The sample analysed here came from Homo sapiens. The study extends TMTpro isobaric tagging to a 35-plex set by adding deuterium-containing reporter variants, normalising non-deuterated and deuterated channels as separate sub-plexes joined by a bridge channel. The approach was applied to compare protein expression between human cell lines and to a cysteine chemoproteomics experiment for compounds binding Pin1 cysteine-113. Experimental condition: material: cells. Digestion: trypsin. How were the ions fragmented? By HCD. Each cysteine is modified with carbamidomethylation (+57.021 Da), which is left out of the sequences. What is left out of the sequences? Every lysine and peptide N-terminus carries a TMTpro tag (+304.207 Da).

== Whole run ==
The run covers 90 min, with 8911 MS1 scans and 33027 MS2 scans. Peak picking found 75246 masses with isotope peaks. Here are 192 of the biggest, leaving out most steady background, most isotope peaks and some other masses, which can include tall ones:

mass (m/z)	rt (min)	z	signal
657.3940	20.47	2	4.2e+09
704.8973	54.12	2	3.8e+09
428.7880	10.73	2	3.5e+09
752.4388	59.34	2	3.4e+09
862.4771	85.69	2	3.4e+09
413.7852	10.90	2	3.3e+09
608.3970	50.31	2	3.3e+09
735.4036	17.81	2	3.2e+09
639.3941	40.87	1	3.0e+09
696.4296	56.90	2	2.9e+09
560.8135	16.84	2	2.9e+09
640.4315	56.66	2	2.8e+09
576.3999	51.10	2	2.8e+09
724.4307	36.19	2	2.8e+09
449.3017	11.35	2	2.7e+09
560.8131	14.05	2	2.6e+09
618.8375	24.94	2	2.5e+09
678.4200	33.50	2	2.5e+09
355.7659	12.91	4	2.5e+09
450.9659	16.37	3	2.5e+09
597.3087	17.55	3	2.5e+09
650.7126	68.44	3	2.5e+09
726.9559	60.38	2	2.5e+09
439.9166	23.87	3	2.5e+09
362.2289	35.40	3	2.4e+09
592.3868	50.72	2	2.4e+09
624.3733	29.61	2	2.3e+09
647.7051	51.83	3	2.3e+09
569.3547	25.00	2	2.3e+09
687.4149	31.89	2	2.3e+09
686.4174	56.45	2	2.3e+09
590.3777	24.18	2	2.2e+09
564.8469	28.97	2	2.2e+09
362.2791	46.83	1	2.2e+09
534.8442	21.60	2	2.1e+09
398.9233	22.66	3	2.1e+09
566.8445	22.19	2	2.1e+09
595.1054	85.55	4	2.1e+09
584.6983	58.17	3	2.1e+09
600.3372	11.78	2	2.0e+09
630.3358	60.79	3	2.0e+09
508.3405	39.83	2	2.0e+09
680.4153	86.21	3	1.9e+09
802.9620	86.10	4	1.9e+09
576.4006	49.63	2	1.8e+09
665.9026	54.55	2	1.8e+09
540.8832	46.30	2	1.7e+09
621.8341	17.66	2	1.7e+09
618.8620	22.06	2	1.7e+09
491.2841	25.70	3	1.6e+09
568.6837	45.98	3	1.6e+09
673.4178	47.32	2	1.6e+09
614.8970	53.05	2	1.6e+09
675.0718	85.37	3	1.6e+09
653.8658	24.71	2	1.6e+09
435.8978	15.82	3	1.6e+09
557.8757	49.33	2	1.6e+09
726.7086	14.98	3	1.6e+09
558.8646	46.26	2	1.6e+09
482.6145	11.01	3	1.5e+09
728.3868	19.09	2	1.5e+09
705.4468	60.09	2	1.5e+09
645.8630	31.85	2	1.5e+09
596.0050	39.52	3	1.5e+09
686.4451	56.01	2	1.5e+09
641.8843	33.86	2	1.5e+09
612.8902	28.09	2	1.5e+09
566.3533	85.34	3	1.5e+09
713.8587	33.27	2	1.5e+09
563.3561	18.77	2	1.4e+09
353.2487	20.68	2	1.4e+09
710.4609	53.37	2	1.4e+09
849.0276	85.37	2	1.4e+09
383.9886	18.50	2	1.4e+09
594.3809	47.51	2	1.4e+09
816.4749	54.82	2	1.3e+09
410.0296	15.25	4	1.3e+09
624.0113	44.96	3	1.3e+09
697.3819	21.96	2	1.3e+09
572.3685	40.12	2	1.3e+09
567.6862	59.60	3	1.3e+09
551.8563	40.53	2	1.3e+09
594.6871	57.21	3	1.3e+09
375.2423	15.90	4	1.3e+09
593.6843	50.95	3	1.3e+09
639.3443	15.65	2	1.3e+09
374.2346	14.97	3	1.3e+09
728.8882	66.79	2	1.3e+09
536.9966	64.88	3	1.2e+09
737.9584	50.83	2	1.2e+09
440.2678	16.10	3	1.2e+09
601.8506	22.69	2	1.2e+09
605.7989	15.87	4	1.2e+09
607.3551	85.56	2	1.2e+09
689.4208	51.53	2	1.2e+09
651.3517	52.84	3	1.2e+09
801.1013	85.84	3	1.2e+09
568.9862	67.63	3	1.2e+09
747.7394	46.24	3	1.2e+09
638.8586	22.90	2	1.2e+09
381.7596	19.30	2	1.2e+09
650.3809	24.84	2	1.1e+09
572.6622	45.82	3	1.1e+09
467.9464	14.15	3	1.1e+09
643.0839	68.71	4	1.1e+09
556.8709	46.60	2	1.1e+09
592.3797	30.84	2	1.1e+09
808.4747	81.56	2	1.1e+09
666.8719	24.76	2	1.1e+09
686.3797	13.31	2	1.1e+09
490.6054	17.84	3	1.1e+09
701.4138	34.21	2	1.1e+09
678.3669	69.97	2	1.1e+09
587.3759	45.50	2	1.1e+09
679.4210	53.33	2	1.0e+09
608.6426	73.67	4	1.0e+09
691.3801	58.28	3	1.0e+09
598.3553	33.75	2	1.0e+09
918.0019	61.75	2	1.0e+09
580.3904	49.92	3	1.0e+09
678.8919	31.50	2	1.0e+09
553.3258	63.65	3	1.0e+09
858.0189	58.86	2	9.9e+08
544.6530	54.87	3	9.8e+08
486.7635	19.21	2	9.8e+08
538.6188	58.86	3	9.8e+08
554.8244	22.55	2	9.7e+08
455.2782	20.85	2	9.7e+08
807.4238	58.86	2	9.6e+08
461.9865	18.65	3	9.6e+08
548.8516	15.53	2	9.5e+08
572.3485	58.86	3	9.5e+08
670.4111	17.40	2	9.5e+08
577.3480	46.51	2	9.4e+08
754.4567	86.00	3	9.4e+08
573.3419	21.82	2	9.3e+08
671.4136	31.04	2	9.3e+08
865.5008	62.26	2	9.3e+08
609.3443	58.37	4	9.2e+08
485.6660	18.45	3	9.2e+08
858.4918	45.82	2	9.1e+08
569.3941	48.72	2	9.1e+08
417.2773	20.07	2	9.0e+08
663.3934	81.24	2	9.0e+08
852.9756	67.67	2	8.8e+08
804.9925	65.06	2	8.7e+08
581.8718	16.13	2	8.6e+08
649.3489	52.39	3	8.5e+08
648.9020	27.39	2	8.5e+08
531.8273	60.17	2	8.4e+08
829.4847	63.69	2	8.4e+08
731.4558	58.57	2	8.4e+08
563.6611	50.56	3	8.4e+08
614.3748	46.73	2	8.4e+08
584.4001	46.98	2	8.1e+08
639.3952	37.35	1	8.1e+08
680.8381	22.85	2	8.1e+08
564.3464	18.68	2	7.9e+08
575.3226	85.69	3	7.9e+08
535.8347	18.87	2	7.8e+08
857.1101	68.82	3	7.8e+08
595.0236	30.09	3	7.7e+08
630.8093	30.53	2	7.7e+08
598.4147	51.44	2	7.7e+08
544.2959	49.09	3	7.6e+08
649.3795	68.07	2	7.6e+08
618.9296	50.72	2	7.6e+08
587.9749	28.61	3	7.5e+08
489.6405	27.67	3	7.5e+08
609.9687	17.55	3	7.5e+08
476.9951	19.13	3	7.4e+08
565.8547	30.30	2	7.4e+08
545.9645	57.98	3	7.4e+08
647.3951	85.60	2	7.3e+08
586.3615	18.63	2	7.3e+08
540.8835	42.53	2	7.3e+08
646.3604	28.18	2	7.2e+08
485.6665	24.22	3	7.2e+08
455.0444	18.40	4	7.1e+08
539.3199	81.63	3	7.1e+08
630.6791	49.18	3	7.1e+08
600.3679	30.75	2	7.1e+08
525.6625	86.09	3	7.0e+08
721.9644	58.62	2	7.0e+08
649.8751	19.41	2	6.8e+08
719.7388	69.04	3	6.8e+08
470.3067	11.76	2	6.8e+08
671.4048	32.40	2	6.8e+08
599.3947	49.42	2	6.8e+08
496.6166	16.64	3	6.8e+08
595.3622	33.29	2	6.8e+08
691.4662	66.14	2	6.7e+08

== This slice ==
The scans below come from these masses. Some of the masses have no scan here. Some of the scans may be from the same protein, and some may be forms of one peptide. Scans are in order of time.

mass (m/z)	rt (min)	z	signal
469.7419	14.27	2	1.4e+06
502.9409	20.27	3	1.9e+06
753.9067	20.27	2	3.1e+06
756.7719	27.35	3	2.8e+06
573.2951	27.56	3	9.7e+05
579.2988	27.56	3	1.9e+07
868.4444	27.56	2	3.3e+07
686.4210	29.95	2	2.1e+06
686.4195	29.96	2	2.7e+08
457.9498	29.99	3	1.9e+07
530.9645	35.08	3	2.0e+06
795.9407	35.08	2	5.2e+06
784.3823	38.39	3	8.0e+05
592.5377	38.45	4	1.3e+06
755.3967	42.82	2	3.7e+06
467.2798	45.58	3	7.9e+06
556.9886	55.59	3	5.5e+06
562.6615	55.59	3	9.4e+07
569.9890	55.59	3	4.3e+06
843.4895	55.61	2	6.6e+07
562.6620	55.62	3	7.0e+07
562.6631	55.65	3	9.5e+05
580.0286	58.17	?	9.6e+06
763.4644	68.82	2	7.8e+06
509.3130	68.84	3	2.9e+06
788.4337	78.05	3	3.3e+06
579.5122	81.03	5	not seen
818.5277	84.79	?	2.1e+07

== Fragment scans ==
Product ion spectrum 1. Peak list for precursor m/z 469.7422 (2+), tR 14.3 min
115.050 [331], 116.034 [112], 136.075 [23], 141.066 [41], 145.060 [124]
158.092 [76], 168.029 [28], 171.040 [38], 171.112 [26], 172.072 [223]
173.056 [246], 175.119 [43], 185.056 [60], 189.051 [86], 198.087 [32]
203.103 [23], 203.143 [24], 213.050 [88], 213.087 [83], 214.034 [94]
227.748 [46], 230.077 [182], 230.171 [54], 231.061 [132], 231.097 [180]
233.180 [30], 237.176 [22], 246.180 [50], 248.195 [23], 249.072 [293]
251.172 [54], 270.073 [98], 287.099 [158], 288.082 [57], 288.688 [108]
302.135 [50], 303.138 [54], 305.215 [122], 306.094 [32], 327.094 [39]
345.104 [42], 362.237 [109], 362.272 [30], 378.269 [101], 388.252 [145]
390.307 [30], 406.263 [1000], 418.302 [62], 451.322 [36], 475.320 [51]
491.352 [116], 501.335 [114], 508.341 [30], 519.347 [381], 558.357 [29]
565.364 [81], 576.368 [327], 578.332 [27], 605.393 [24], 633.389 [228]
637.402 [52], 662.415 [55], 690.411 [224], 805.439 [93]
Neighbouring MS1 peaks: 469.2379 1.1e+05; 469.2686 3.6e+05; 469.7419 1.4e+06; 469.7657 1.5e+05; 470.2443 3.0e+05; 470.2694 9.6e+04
Shortlist:
1. TIGGGDD (99%)
Source protein: Tubulin alpha-1A chain (TUBA1A, Q71U36) (or a close relative)
Ions assigned: b1 = 406.263, b2 = 519.347, int. GG = 115.050, b3 = 576.368, y2 = 249.072, int. GD = 173.056, b4 = 633.389, b5 = 690.411, int. GGG = 172.072, int. GGD = 230.077, int. GGGD = 287.099, y2-H2O = 231.061, int. GD-CO = 145.060, whole tag = 305.215, a2 = 491.352, b2-H2O = 501.335, y1-H2O = 116.034, a1 = 378.269, b6 = 805.439, y3-H2O = 288.082, a5 = 662.415, y4-H2O = 345.104, y3 = 306.094, b3-H2O = 558.357, int. IG = 171.112, a4 = 605.393

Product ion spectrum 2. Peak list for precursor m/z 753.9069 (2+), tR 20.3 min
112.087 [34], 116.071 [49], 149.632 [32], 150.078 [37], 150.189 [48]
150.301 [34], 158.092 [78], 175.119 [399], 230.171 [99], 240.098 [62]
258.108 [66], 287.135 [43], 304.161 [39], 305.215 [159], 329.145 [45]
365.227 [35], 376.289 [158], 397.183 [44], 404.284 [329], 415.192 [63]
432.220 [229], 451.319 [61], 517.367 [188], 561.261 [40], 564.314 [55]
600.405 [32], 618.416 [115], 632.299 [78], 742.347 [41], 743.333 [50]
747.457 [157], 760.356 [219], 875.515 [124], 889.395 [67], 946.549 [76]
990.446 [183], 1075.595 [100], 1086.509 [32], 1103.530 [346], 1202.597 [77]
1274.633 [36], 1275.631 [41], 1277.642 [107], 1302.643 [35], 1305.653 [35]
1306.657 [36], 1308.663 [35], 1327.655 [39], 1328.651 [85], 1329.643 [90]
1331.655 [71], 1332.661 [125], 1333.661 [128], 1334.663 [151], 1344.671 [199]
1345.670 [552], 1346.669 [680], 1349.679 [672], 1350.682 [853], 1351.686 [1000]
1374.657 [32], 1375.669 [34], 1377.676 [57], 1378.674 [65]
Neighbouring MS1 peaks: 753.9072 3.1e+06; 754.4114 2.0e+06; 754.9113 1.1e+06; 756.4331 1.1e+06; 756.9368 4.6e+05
Shortlist:
1. VLTEQAEQER (99%)
Source protein: UPF0415 protein C7orf25 (C7orf25, Q9BPX7)
Ions assigned: y1 = 175.119, y9 = 1103.530, b1 = 404.284, y3 = 432.220, y6 = 760.356, b2 = 517.367, y8 = 990.446, whole tag = 305.215, a1 = 376.289, b4 = 747.457, b5 = 875.515, b3 = 618.416, b7 = 1075.595, y1-NH3 = 158.092, y5 = 632.299, b6 = 946.549, y7 = 889.395, y3-NH3 = 415.192, y6-NH3 = 743.333, int. EQA = 329.145, y2-NH3 = 287.135, y6-H2O = 742.347, y4 = 561.261, y2 = 304.161, imm R-NH3 = 112.087, b3-H2O = 600.405, y9-NH3 = 1086.509

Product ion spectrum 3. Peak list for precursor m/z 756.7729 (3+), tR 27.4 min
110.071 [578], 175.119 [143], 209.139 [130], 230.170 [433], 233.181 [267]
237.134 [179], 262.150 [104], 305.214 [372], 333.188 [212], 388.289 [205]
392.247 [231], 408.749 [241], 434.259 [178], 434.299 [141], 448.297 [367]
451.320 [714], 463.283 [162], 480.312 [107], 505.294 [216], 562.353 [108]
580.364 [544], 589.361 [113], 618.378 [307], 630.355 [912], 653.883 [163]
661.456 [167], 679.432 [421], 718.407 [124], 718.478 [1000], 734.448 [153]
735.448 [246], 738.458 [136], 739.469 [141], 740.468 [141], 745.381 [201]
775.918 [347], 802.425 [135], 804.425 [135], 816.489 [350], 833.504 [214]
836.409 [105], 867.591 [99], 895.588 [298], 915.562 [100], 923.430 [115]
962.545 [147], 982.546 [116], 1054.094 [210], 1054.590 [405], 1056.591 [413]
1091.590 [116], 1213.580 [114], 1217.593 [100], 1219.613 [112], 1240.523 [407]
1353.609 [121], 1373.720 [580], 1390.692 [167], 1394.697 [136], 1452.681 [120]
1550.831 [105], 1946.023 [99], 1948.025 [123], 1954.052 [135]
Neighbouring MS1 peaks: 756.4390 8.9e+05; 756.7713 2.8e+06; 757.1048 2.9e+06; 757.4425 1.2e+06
Shortlist:
1. SAKPGQEEDGPLK (99%)
Source protein: Transcription initiation factor TFIID subunit 6 (TAF6, P49848)
Ions assigned: y4 = 718.478, y1 = 451.320, y10 = 1373.720, whole tag = 305.214, b3^2+ = 448.297, b9^2+ = 775.918, b3 = 895.588, b1 = 392.247, y5 = 833.504, y3 = 661.456, b7^2+ = 653.883, b2 = 463.283, y6 = 962.545, b10^2+ = 804.425, b8^2+ = 718.407, y7 = 1091.590, b6^2+ = 589.361, b9 = 1550.831, a3 = 867.591

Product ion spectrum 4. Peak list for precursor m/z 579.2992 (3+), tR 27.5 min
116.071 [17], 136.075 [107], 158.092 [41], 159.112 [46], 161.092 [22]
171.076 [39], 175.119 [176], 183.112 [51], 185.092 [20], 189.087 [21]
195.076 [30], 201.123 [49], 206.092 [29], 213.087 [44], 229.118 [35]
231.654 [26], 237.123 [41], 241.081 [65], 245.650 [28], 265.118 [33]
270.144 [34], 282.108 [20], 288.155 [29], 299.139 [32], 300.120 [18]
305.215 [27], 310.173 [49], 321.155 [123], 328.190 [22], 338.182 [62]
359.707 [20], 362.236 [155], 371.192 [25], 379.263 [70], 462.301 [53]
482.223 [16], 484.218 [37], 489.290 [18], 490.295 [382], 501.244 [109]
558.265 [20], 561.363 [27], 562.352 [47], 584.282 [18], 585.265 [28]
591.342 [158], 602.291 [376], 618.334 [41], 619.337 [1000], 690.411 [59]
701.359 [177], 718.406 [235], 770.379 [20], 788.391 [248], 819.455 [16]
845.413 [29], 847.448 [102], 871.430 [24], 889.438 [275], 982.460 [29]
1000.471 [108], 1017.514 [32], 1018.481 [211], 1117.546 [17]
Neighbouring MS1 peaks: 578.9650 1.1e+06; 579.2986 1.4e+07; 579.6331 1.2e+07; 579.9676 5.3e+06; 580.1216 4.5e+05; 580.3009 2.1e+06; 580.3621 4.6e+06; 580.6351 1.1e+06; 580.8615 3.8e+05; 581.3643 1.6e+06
Shortlist:
1. GQEVETSVTYYR (99%)
Source protein: Cytochrome b5 type B (CYB5B, O43169)
Ions assigned: b3 = 619.337, b2 = 490.295, y4 = 602.291, y7 = 889.438, y6 = 788.391, b4 = 718.406, y8 = 1018.481, y5 = 701.359, y1 = 175.119, a3 = 591.342, b1 = 362.236, y2-NH3 = 321.155, y3 = 501.244, y8-H2O = 1000.471, imm Y = 136.075, b5 = 847.448, y2 = 338.182, a4 = 690.411, a2 = 462.301, int. VT-H2O = 183.112, int. VT = 201.123, y1-NH3 = 158.092, int. TY-CO = 237.123, int. TS-H2O = 171.076, y3-NH3 = 484.218, int. EV = 229.118, int. TSV-H2O = 270.144, int. TY = 265.118, b7-H2O = 1017.514, int. TSV = 288.155, y4-NH3 = 585.265, whole tag = 305.215, y7-H2O = 871.430, int. TS-CO = 161.092, int. TS = 189.087, y6-H2O = 770.379, y4-H2O = 584.282, y9 = 1117.546, a5 = 819.455

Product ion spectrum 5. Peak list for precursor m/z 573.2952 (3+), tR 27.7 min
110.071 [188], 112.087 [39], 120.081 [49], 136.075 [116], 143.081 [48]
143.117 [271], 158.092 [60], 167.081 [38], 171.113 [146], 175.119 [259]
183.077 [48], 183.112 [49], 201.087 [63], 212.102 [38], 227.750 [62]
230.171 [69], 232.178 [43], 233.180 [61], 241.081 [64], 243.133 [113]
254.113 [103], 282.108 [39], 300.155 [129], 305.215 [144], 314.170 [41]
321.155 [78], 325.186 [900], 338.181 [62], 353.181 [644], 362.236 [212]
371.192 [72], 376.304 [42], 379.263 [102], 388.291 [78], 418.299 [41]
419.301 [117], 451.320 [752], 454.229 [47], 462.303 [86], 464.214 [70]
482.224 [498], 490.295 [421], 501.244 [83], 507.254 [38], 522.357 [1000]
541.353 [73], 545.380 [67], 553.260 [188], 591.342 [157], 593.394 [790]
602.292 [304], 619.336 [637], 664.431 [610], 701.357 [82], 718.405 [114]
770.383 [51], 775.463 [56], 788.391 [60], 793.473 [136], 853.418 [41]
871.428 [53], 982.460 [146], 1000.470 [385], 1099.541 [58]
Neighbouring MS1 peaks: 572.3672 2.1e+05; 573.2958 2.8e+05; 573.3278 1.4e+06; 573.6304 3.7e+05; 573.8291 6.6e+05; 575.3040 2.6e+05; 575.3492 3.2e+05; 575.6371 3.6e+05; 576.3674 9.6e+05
Compared with scan 4, the neutral mass is about 18.01 Da lighter. The peaks in common include that scan's b3, b4, y1, y2, y3, y4, y5 and y6. Moved by the same mass: scan 4's y7 to 871.428, y8 to 1000.470, y9 to 1099.541.
Shortlist:
1. GQEVET[-18.0106]SVTYYR (80%)
2. GQEVETS[-18.0106]VTYYR (10%)
Source protein: Cytochrome b5 type B (CYB5B, O43169)
Ions assigned, taking the likeliest candidate: b3 = 619.336, b2 = 490.295, y8 = 1000.470, y4 = 602.292, y1 = 175.119, b1 = 362.236, a3 = 591.342, y8-H2O = 982.460, whole tag = 305.215, imm Y = 136.075, b4 = 718.405, a2 = 462.303, y3 = 501.244, y5 = 701.357, y2-NH3 = 321.155, int. T[-18.0106]SVT = 371.192, y2 = 338.181, y6 = 788.391, y1-NH3 = 158.092, y9 = 1099.541, y7 = 871.428, y6-H2O = 770.383, y7-H2O = 853.418, imm R-NH3 = 112.087

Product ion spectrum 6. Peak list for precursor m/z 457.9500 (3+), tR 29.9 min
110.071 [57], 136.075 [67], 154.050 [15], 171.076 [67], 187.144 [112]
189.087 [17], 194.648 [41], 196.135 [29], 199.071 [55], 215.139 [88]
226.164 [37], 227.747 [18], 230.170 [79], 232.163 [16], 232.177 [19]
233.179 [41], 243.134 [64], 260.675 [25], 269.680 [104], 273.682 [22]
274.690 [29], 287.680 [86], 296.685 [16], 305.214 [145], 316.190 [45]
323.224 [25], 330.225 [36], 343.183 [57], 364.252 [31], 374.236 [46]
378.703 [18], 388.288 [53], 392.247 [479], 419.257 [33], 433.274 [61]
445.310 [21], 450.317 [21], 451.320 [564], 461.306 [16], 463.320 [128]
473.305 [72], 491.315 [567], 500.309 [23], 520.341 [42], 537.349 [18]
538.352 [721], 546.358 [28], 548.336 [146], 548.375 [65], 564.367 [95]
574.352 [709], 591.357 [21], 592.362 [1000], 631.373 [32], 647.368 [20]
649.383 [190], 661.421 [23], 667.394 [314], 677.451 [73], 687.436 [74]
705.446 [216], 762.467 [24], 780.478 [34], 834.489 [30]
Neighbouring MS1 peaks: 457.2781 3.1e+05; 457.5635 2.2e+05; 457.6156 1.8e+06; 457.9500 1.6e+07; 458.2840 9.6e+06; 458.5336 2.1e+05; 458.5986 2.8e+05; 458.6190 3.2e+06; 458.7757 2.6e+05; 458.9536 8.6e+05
Shortlist:
1. SVTLESK (99%)
Source protein: Small ribosomal subunit protein uS9m (MRPS9, P82933)
Ions assigned: b3 = 592.362, y2 = 538.352, b3-H2O = 574.352, b2 = 491.315, y1 = 451.320, b1 = 392.247, y3 = 667.394, b4 = 705.446, y3-H2O = 649.383, whole tag = 305.214, a2 = 463.320, int. TL-CO = 187.144, y2^2+ = 269.680, a3 = 564.367, int. TL = 215.139, b4-H2O = 687.436, a4 = 677.451, b2-H2O = 473.305, int. LE = 243.134, y2-H2O = 520.341, y1^2+ = 226.164, y4 = 780.478, a1 = 364.252, b5 = 834.489, y2-H2O^2+ = 260.675, y4-H2O = 762.467

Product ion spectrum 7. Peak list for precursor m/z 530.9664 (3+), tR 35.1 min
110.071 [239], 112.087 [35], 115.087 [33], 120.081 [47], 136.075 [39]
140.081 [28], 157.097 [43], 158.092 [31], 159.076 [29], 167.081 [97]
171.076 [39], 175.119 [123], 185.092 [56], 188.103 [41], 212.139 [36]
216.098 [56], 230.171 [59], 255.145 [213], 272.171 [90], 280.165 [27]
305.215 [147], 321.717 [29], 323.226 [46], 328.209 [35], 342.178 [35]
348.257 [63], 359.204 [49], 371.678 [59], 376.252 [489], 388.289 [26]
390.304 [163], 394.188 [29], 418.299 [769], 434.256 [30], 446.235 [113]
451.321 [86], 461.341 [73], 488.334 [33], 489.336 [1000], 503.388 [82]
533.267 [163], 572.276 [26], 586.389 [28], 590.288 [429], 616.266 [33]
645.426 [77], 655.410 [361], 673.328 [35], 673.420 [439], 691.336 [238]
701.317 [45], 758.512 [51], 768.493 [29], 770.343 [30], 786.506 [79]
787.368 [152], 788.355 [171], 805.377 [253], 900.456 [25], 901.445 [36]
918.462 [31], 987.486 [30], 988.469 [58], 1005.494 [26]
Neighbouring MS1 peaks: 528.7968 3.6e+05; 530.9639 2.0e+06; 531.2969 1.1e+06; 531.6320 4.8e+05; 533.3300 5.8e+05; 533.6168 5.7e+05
Shortlist:
1. ALPSLNTGSSSPR (99%)
Source protein: TRAF-type zinc finger domain-containing protein 1 (TRAFD1, O14545)
Ions assigned: b2 = 489.336, b1 = 376.252, b4 = 673.420, y6 = 590.288, b4-H2O = 655.410, y8 = 805.377, y7 = 691.336, y2-NH3 = 255.145, y8-NH3 = 788.355, y5 = 533.267, y8-H2O = 787.368, whole tag = 305.215, y1 = 175.119, y4 = 446.235, int. PS-H2O = 167.081, y2 = 272.171, b5 = 786.506, a4 = 645.426, a2 = 461.341, a1 = 348.257, y10-NH3 = 988.469, int. NT = 216.098, int. PS = 185.092, a5 = 758.512, y3 = 359.204, int. PS-CO = 157.097, int. NT-CO = 188.103, y9-NH3 = 901.445, y3-NH3 = 342.178, y7-H2O = 673.328, imm R-NH3 = 112.087, y1-NH3 = 158.092, y9 = 918.462, y10-H2O = 987.486, b5-H2O = 768.493, int. TG = 159.076, y8-H2O^2+ = 394.188, b3 = 586.389, y10 = 1005.494, y6-H2O = 572.276, y9-H2O = 900.456

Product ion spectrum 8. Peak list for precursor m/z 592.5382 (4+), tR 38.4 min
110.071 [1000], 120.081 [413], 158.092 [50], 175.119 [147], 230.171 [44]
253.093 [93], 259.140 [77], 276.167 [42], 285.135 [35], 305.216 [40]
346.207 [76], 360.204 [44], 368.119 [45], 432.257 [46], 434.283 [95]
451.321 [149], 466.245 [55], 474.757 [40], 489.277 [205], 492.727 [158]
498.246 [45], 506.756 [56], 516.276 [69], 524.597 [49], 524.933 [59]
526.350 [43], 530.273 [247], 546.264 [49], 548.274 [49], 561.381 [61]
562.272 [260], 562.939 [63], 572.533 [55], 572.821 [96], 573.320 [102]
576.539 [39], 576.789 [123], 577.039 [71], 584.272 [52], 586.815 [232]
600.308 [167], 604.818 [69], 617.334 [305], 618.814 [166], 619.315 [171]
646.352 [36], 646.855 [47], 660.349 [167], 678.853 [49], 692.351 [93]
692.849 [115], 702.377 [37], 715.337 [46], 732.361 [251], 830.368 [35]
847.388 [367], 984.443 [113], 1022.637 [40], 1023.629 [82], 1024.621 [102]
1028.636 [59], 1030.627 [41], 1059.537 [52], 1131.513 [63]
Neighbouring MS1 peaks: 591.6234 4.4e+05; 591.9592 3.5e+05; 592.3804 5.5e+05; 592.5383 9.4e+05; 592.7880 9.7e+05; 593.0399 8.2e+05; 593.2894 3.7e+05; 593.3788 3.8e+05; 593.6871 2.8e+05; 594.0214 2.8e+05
Shortlist:
1. REEM[+15.9949]EQLFHDDQGGVTR (99%)
Source protein: Thyroid receptor-interacting protein 11 (TRIP11, Q15643)
Ions assigned: imm H = 110.071, imm F = 120.081, y8 = 847.388, y6 = 617.334, b6^2+ = 562.272, y7 = 732.361, y5 = 489.277, b7^2+ 13C = 619.315, y6-NH3 = 600.308, b7^2+ = 618.814, y9^2+ = 492.727, y1 = 175.119, b8^2+ 13C = 692.849, y9 = 984.443, int. HD = 253.093, b8^2+ = 692.351, y2-NH3 = 259.140, y10 = 1131.513, b11^3+ = 584.272, b6-CH4SO = 1059.537, y1-NH3 = 158.092, y7-NH3 = 715.337, y4 = 432.257, int. HDD = 368.119, b5^2+ = 498.246, b3^2+ = 360.204, y2 = 276.167, whole tag = 305.216, precursor-CH4SO^4+ = 576.539, b3-NH3 = 702.377, y8-NH3 = 830.368, int. FH = 285.135

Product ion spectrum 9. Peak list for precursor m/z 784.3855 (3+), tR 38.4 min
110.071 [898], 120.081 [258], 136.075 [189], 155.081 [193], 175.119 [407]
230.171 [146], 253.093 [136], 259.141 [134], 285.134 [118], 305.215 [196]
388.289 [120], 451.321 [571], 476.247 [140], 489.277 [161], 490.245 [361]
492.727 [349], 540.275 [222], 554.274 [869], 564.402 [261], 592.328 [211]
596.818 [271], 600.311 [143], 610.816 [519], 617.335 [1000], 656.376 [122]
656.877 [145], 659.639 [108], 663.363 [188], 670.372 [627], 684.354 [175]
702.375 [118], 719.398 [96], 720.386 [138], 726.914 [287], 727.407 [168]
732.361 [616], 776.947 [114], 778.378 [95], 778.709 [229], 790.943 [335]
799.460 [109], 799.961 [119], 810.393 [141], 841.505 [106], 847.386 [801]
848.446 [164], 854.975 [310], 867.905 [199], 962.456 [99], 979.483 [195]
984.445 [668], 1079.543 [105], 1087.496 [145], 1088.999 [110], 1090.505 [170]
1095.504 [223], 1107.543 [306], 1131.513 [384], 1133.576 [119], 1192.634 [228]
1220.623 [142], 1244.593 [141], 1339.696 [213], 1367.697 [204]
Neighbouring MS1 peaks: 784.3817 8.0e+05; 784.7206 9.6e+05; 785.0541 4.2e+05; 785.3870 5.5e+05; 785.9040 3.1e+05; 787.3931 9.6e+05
Compared with scan 8, this peptide measures about 15.99 Da lighter. The peaks in common include that scan's y1, y5, y6, y7, y8, y9, y9^2+ and y10. Moved by the same mass, divided by the ion's charge: scan 8's b5^2+ to 490.245, b6^2+ to 554.274, b7^2+ to 610.816, b8^2+ to 684.354.
Shortlist:
1. REEMEQLFHDDQGGVTR (99%)
Source protein: Thyroid receptor-interacting protein 11 (TRIP11, Q15643)
Ions assigned: y6 = 617.335, imm H = 110.071, b6^2+ = 554.274, y8 = 847.386, y9 = 984.445, y7 = 732.361, b7^2+ = 610.816, y1 = 175.119, y10 = 1131.513, b5^2+ = 490.245, y9^2+ = 492.727, b6 = 1107.543, imm F = 120.081, precursor-NH3^3+ = 778.709, a7 = 1192.634, a8 = 1339.696, b8 = 1367.697, b11^2+ = 867.905, whole tag = 305.215, b5 = 979.483, b8^2+ = 684.354, b6-NH3 = 1090.505, y5 = 489.277, y6-NH3 = 600.311, b7 = 1220.623, b10^2+ = 810.393, y11 = 1244.593, int. HD = 253.093, y2-NH3 = 259.141, int. FH = 285.134, b3-NH3 = 702.375, a6 = 1079.543, b5-NH3 = 962.456, b3 = 719.398, precursor-H2O^3+ = 778.378

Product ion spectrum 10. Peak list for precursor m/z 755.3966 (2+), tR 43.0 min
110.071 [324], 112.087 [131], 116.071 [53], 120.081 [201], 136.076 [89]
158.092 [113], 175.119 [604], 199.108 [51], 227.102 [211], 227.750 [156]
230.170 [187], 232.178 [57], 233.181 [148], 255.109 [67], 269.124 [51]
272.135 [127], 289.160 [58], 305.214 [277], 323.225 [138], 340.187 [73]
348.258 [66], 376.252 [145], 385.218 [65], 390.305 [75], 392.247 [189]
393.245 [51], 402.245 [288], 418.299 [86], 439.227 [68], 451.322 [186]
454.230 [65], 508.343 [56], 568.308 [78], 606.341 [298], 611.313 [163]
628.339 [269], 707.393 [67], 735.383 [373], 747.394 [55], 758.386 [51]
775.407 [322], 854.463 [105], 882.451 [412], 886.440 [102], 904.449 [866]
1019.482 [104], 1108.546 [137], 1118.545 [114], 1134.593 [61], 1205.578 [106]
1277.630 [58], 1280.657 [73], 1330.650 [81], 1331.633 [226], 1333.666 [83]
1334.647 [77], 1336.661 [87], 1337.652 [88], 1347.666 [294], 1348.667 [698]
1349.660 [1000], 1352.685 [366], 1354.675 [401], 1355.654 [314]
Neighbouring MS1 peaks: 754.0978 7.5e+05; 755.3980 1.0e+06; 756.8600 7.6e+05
Shortlist:
1. SVDEFPEINR (99%)
Source protein: GATOR1 complex protein DEPDC5 (DEPDC5, O75140)
Ions assigned: y7 = 904.449, y1 = 175.119, b5 = 882.451, b4 = 735.383, y6 = 775.407, b3 = 606.341, y3 = 402.245, whole tag = 305.214, y5 = 628.339, int. PE = 227.102, imm F = 120.081, b1 = 392.247, y5-NH3 = 611.313, b7 = 1108.546, imm R-NH3 = 112.087, y2-NH3 = 272.135, y9 = 1118.545, y1-NH3 = 158.092, y8 = 1019.482, y7-H2O = 886.440, int. PEI = 340.187, a4 = 707.393, int. PEIN = 454.230, y3-NH3 = 385.218, y2 = 289.160, y6-NH3 = 758.386, int. PE-CO = 199.108

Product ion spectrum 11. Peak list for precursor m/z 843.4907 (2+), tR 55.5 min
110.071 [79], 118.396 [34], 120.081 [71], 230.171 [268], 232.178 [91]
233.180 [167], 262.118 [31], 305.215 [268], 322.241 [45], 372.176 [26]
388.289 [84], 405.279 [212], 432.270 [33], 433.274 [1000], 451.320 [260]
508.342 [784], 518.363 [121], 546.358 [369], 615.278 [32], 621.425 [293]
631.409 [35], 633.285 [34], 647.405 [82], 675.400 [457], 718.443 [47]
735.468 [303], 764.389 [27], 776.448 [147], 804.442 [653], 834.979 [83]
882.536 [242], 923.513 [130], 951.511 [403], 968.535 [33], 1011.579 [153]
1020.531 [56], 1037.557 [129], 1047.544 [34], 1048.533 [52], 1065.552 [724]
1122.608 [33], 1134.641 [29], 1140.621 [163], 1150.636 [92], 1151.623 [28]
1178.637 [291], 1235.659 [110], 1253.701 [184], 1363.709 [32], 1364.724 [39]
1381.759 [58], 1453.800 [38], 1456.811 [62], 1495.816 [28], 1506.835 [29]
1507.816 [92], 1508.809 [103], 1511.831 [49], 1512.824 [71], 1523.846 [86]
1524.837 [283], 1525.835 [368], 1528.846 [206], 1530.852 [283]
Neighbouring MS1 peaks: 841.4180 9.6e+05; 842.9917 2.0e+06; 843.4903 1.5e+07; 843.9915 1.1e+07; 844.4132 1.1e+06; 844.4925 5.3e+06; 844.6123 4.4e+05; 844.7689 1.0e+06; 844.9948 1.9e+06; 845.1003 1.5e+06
Shortlist:
1. QIEEFNIGK (99%)
Source protein: Small ribosomal subunit protein uS9m (MRPS9, P82933)
Ions assigned: b1 = 433.274, y2 = 508.342, b6 = 1065.552, b4 = 804.442, b3 = 675.400, b5 = 951.511, b2 = 546.358, y4 = 735.468, y3 = 621.425, b7 = 1178.637, whole tag = 305.215, y1 = 451.320, y5 = 882.536, a1 = 405.279, y8 = 1253.701, y7 = 1140.621, y6 = 1011.579, a4 = 776.448, a5 = 923.513, a6 = 1037.557, a2 = 518.363, b8 = 1235.659, a7 = 1150.636, precursor-NH3^2+ = 834.979, a3 = 647.405, imm F = 120.081, b6-NH3 = 1048.533, y4-NH3 = 718.443, b6-H2O = 1047.544, y7-H2O = 1122.608, int. FN = 262.118, int. IEE = 372.176

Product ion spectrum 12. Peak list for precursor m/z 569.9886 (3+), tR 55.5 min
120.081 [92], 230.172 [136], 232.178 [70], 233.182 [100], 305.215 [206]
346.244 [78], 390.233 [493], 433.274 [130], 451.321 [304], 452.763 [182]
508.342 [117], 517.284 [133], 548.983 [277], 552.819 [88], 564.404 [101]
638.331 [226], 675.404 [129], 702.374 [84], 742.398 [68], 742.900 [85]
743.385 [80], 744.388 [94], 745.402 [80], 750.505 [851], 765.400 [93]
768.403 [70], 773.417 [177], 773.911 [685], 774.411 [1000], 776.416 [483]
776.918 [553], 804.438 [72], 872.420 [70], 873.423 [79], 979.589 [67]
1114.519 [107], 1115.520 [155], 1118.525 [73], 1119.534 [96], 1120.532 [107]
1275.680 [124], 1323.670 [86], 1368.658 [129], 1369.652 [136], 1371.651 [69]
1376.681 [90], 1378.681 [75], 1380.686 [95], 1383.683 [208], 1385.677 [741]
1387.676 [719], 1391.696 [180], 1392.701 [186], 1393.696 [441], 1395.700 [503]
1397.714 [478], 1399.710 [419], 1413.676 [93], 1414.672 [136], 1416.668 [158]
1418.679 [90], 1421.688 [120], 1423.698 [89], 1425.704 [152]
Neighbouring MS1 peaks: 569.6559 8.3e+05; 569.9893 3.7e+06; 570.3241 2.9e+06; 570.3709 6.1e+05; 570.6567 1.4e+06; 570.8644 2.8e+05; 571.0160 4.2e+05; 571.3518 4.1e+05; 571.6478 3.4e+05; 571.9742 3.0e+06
Shortlist: unknown

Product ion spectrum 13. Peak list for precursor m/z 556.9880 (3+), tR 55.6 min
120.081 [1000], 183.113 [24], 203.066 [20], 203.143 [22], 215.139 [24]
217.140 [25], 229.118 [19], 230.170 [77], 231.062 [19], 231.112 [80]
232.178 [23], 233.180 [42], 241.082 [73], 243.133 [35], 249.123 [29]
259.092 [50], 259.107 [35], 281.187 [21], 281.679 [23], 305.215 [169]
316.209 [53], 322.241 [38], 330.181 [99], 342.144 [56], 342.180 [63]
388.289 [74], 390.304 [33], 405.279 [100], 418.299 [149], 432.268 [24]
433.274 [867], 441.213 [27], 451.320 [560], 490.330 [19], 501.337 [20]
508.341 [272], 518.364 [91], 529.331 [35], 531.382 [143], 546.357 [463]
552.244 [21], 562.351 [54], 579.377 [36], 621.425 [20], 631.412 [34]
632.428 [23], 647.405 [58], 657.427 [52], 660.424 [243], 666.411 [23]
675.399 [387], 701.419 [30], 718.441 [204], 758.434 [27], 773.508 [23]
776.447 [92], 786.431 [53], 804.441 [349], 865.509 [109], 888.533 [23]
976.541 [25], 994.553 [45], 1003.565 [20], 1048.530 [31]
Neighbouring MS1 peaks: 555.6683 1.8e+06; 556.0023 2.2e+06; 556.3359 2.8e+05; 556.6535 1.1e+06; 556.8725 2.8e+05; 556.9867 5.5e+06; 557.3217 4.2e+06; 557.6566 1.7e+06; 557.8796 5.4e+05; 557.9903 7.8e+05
Against scan 11, the neutral mass is about 17.02 Da lighter. Recurring here: that scan's b1, b2, b3, b4, y1, y2 and y3. Shifted by that mass: scan 11's b6 to 1048.530, y4 to 718.441, y5 to 865.509, y6 to 994.553.
Shortlist:
1. QIEEFN[-17.0265]IGK (75%)
Source protein: Small ribosomal subunit protein uS9m (MRPS9, P82933), if the peptide is right
Ions assigned: imm F = 120.081, b1 = 433.274, y1 = 451.320, b2 = 546.357, b3 = 675.399, b4 = 804.441, y2 = 508.341, y4 = 718.441, whole tag = 305.215, y5 = 865.509, a1 = 405.279, a4 = 776.447, a2 = 518.364, int. EE-H2O = 241.082, a3 = 647.405, b4-H2O = 786.431, int. EE = 259.092, y6 = 994.553, b2-NH3 = 529.331, int. IE = 243.133, b6 = 1048.530, y4-NH3 = 701.419, y6-H2O = 976.541, int. IE-CO = 215.139, y3 = 621.425, y2-H2O = 490.330

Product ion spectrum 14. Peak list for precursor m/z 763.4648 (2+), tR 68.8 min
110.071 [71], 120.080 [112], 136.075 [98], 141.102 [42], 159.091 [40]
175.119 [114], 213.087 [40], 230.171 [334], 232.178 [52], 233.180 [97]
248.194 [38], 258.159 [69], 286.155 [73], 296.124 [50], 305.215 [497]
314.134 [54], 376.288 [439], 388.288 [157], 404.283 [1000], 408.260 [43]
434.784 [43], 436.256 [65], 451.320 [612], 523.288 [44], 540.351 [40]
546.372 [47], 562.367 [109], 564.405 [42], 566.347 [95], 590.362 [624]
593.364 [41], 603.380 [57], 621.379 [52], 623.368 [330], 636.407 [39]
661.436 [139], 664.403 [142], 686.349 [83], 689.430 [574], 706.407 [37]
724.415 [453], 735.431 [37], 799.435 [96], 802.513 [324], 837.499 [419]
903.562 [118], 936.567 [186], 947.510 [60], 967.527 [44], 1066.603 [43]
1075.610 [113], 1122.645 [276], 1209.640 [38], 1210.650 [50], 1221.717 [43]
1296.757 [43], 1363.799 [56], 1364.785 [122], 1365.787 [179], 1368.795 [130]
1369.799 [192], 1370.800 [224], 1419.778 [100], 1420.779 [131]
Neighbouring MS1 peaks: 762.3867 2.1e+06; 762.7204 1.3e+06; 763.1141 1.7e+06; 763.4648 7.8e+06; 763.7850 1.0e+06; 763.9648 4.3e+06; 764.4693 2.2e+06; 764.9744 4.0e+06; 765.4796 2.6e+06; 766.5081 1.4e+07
Shortlist:
1. VWVLTGDK (99%)
Source protein: Phospholipid-transporting ATPase IH (ATP11A, P98196) (or a close relative)
Ions assigned: b1 = 404.283, b2 = 590.362, y1 = 451.320, b3 = 689.430, whole tag = 305.215, y4 = 724.415, a1 = 376.288, y5 = 837.499, y3 = 623.368, b4 = 802.513, y7 = 1122.645, y6 = 936.567, a3 = 661.436, b5 = 903.562, b7 = 1075.610, a2 = 562.367, y2 = 566.347, int. WV = 286.155, int. WV-CO = 258.159, imm W = 159.091, y4-H2O = 706.407

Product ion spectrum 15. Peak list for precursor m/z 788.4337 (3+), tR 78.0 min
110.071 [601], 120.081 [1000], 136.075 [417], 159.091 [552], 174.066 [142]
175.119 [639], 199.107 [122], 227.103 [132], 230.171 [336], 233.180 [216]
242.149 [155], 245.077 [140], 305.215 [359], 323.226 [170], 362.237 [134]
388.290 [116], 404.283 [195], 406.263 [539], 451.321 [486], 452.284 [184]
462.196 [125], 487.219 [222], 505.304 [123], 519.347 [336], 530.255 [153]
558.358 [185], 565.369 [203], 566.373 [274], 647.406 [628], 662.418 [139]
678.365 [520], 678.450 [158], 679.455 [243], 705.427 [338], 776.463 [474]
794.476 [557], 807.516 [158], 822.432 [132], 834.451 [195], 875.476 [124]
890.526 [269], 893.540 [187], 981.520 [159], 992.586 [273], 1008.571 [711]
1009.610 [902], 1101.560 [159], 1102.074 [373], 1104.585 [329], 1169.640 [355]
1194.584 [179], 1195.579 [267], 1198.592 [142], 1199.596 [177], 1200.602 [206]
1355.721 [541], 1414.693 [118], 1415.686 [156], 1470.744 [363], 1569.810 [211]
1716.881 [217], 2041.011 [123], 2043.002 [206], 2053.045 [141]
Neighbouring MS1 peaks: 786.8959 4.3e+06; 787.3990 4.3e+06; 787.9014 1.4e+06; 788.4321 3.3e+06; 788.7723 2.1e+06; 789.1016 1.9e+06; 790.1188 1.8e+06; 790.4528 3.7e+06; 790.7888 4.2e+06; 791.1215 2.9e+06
Shortlist:
1. TIQFVDWCPTGFKVG (90%)
Source protein: Tubulin alpha-1A chain (TUBA1A, Q71U36) (or a close relative)
Ions assigned: imm F = 120.081, y7 = 1009.610, b6 = 1008.571, b3 = 647.406, b4 = 794.476, imm W = 159.091, y9 = 1355.721, b1 = 406.263, y9^2+ = 678.365, b4-H2O = 776.463, y10 = 1470.744, whole tag = 305.215, y8 = 1169.640, b2 = 519.347, y7-NH3 = 992.586, y12 = 1716.881, y11 = 1569.810, b5 = 893.540, int. IQ = 242.149, y7^2+ = 505.304, int. PT = 199.107

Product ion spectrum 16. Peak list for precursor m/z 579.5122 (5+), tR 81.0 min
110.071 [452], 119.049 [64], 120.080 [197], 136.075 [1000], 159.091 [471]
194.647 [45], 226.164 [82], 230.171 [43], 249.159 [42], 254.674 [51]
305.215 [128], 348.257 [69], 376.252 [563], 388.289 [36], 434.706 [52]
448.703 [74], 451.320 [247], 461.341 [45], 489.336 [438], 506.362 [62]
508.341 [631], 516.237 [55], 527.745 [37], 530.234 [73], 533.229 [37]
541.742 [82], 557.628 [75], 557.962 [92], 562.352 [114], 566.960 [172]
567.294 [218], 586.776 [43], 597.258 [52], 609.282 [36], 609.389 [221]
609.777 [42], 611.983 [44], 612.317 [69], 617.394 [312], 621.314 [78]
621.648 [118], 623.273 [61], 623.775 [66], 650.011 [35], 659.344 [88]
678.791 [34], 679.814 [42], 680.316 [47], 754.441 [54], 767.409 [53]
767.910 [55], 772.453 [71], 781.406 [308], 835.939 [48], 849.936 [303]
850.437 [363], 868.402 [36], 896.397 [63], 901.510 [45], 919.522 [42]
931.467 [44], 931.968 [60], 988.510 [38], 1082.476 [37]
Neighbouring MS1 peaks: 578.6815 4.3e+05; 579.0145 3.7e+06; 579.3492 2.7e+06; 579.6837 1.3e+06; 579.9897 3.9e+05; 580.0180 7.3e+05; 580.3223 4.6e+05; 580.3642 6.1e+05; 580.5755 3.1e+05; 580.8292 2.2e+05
Shortlist:
1. AIQWGEDGRPFHYLFYTGK (99%)
Source protein: Small ribosomal subunit protein uS9m (MRPS9, P82933)
Ions assigned: imm Y = 136.075, y2 = 508.341, b1 = 376.252, imm W = 159.091, imm H = 110.071, b2 = 489.336, b12^2+ 13C = 850.437, b3 = 617.394, b11^2+ = 781.406, b12^2+ = 849.936, y1 = 451.320, y3 = 609.389, b12^3+ 13C = 567.294, imm F = 120.080, b12^3+ = 566.960, whole tag = 305.215, b13^3+ 13C = 621.648, b9^2+ = 659.344, y1^2+ = 226.164, b13^3+ = 621.314, y4 = 772.453, a1 = 348.257, b13^2+ 13C = 931.968, y4-H2O = 754.441, y2^2+ = 254.674, y5-H2O = 901.510, a2 = 461.341, b13^2+ = 931.467, y5 = 919.522

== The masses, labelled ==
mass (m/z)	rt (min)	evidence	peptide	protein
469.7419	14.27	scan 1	TIGGGDD	TUBA1A (or a close relative)
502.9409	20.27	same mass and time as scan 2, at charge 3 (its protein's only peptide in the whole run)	VLTEQAEQER	C7orf25 (rests on one peptide)
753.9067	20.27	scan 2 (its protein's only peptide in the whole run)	VLTEQAEQER	C7orf25 (rests on one peptide)
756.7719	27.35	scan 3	SAKPGQEEDGPLK	TAF6
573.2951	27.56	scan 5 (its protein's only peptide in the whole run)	GQEVET[-18.0106]SVTYYR (site uncertain)	CYB5B (rests on one peptide)
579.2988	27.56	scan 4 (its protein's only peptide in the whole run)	GQEVETSVTYYR	CYB5B (rests on one peptide)
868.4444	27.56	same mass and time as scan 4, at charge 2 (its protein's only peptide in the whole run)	GQEVETSVTYYR	CYB5B (rests on one peptide)
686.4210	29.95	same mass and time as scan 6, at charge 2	SVTLESK	MRPS9
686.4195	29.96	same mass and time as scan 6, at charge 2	SVTLESK	MRPS9
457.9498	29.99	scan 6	SVTLESK	MRPS9
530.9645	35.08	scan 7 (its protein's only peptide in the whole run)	ALPSLNTGSSSPR	TRAFD1 (rests on one peptide)
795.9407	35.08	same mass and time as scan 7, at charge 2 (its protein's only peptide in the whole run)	ALPSLNTGSSSPR	TRAFD1 (rests on one peptide)
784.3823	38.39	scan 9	REEMEQLFHDDQGGVTR	TRIP11
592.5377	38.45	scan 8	REEM[+15.9949]EQLFHDDQGGVTR	TRIP11
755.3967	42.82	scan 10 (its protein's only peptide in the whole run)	SVDEFPEINR	DEPDC5 (rests on one peptide)
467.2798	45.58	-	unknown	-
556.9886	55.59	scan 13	QIEEFN[-17.0265]IGK (uncertain)	MRPS9, if the peptide is right
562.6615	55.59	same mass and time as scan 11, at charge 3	QIEEFNIGK	MRPS9
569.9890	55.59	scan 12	unknown	-
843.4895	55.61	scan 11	QIEEFNIGK	MRPS9
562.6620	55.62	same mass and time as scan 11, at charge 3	QIEEFNIGK	MRPS9
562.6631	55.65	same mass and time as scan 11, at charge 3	QIEEFNIGK	MRPS9
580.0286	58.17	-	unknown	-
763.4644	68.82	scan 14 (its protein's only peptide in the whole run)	VWVLTGDK	ATP11A (or a close relative) (rests on one peptide)
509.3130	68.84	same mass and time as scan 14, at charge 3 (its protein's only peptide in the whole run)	VWVLTGDK	ATP11A (or a close relative) (rests on one peptide)
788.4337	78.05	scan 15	TIQFVDWCPTGFKVG	TUBA1A (or a close relative)
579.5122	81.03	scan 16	AIQWGEDGRPFHYLFYTGK	MRPS9
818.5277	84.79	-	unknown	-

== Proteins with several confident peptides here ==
- Scans 1 and 15: 2 peptides of Tubulin alpha-1A chain (TUBA1A, Q71U36). These scans cover residues 41-47 and 340-354 of its 451 residues. Each could also come from a close relative.
- Scans 6, 11 and 16: 3 peptides of Small ribosomal subunit protein uS9m (MRPS9, P82933). These scans cover residues 77-85, 137-155 and 247-253 of its 396 residues. Scan 13 may belong here too.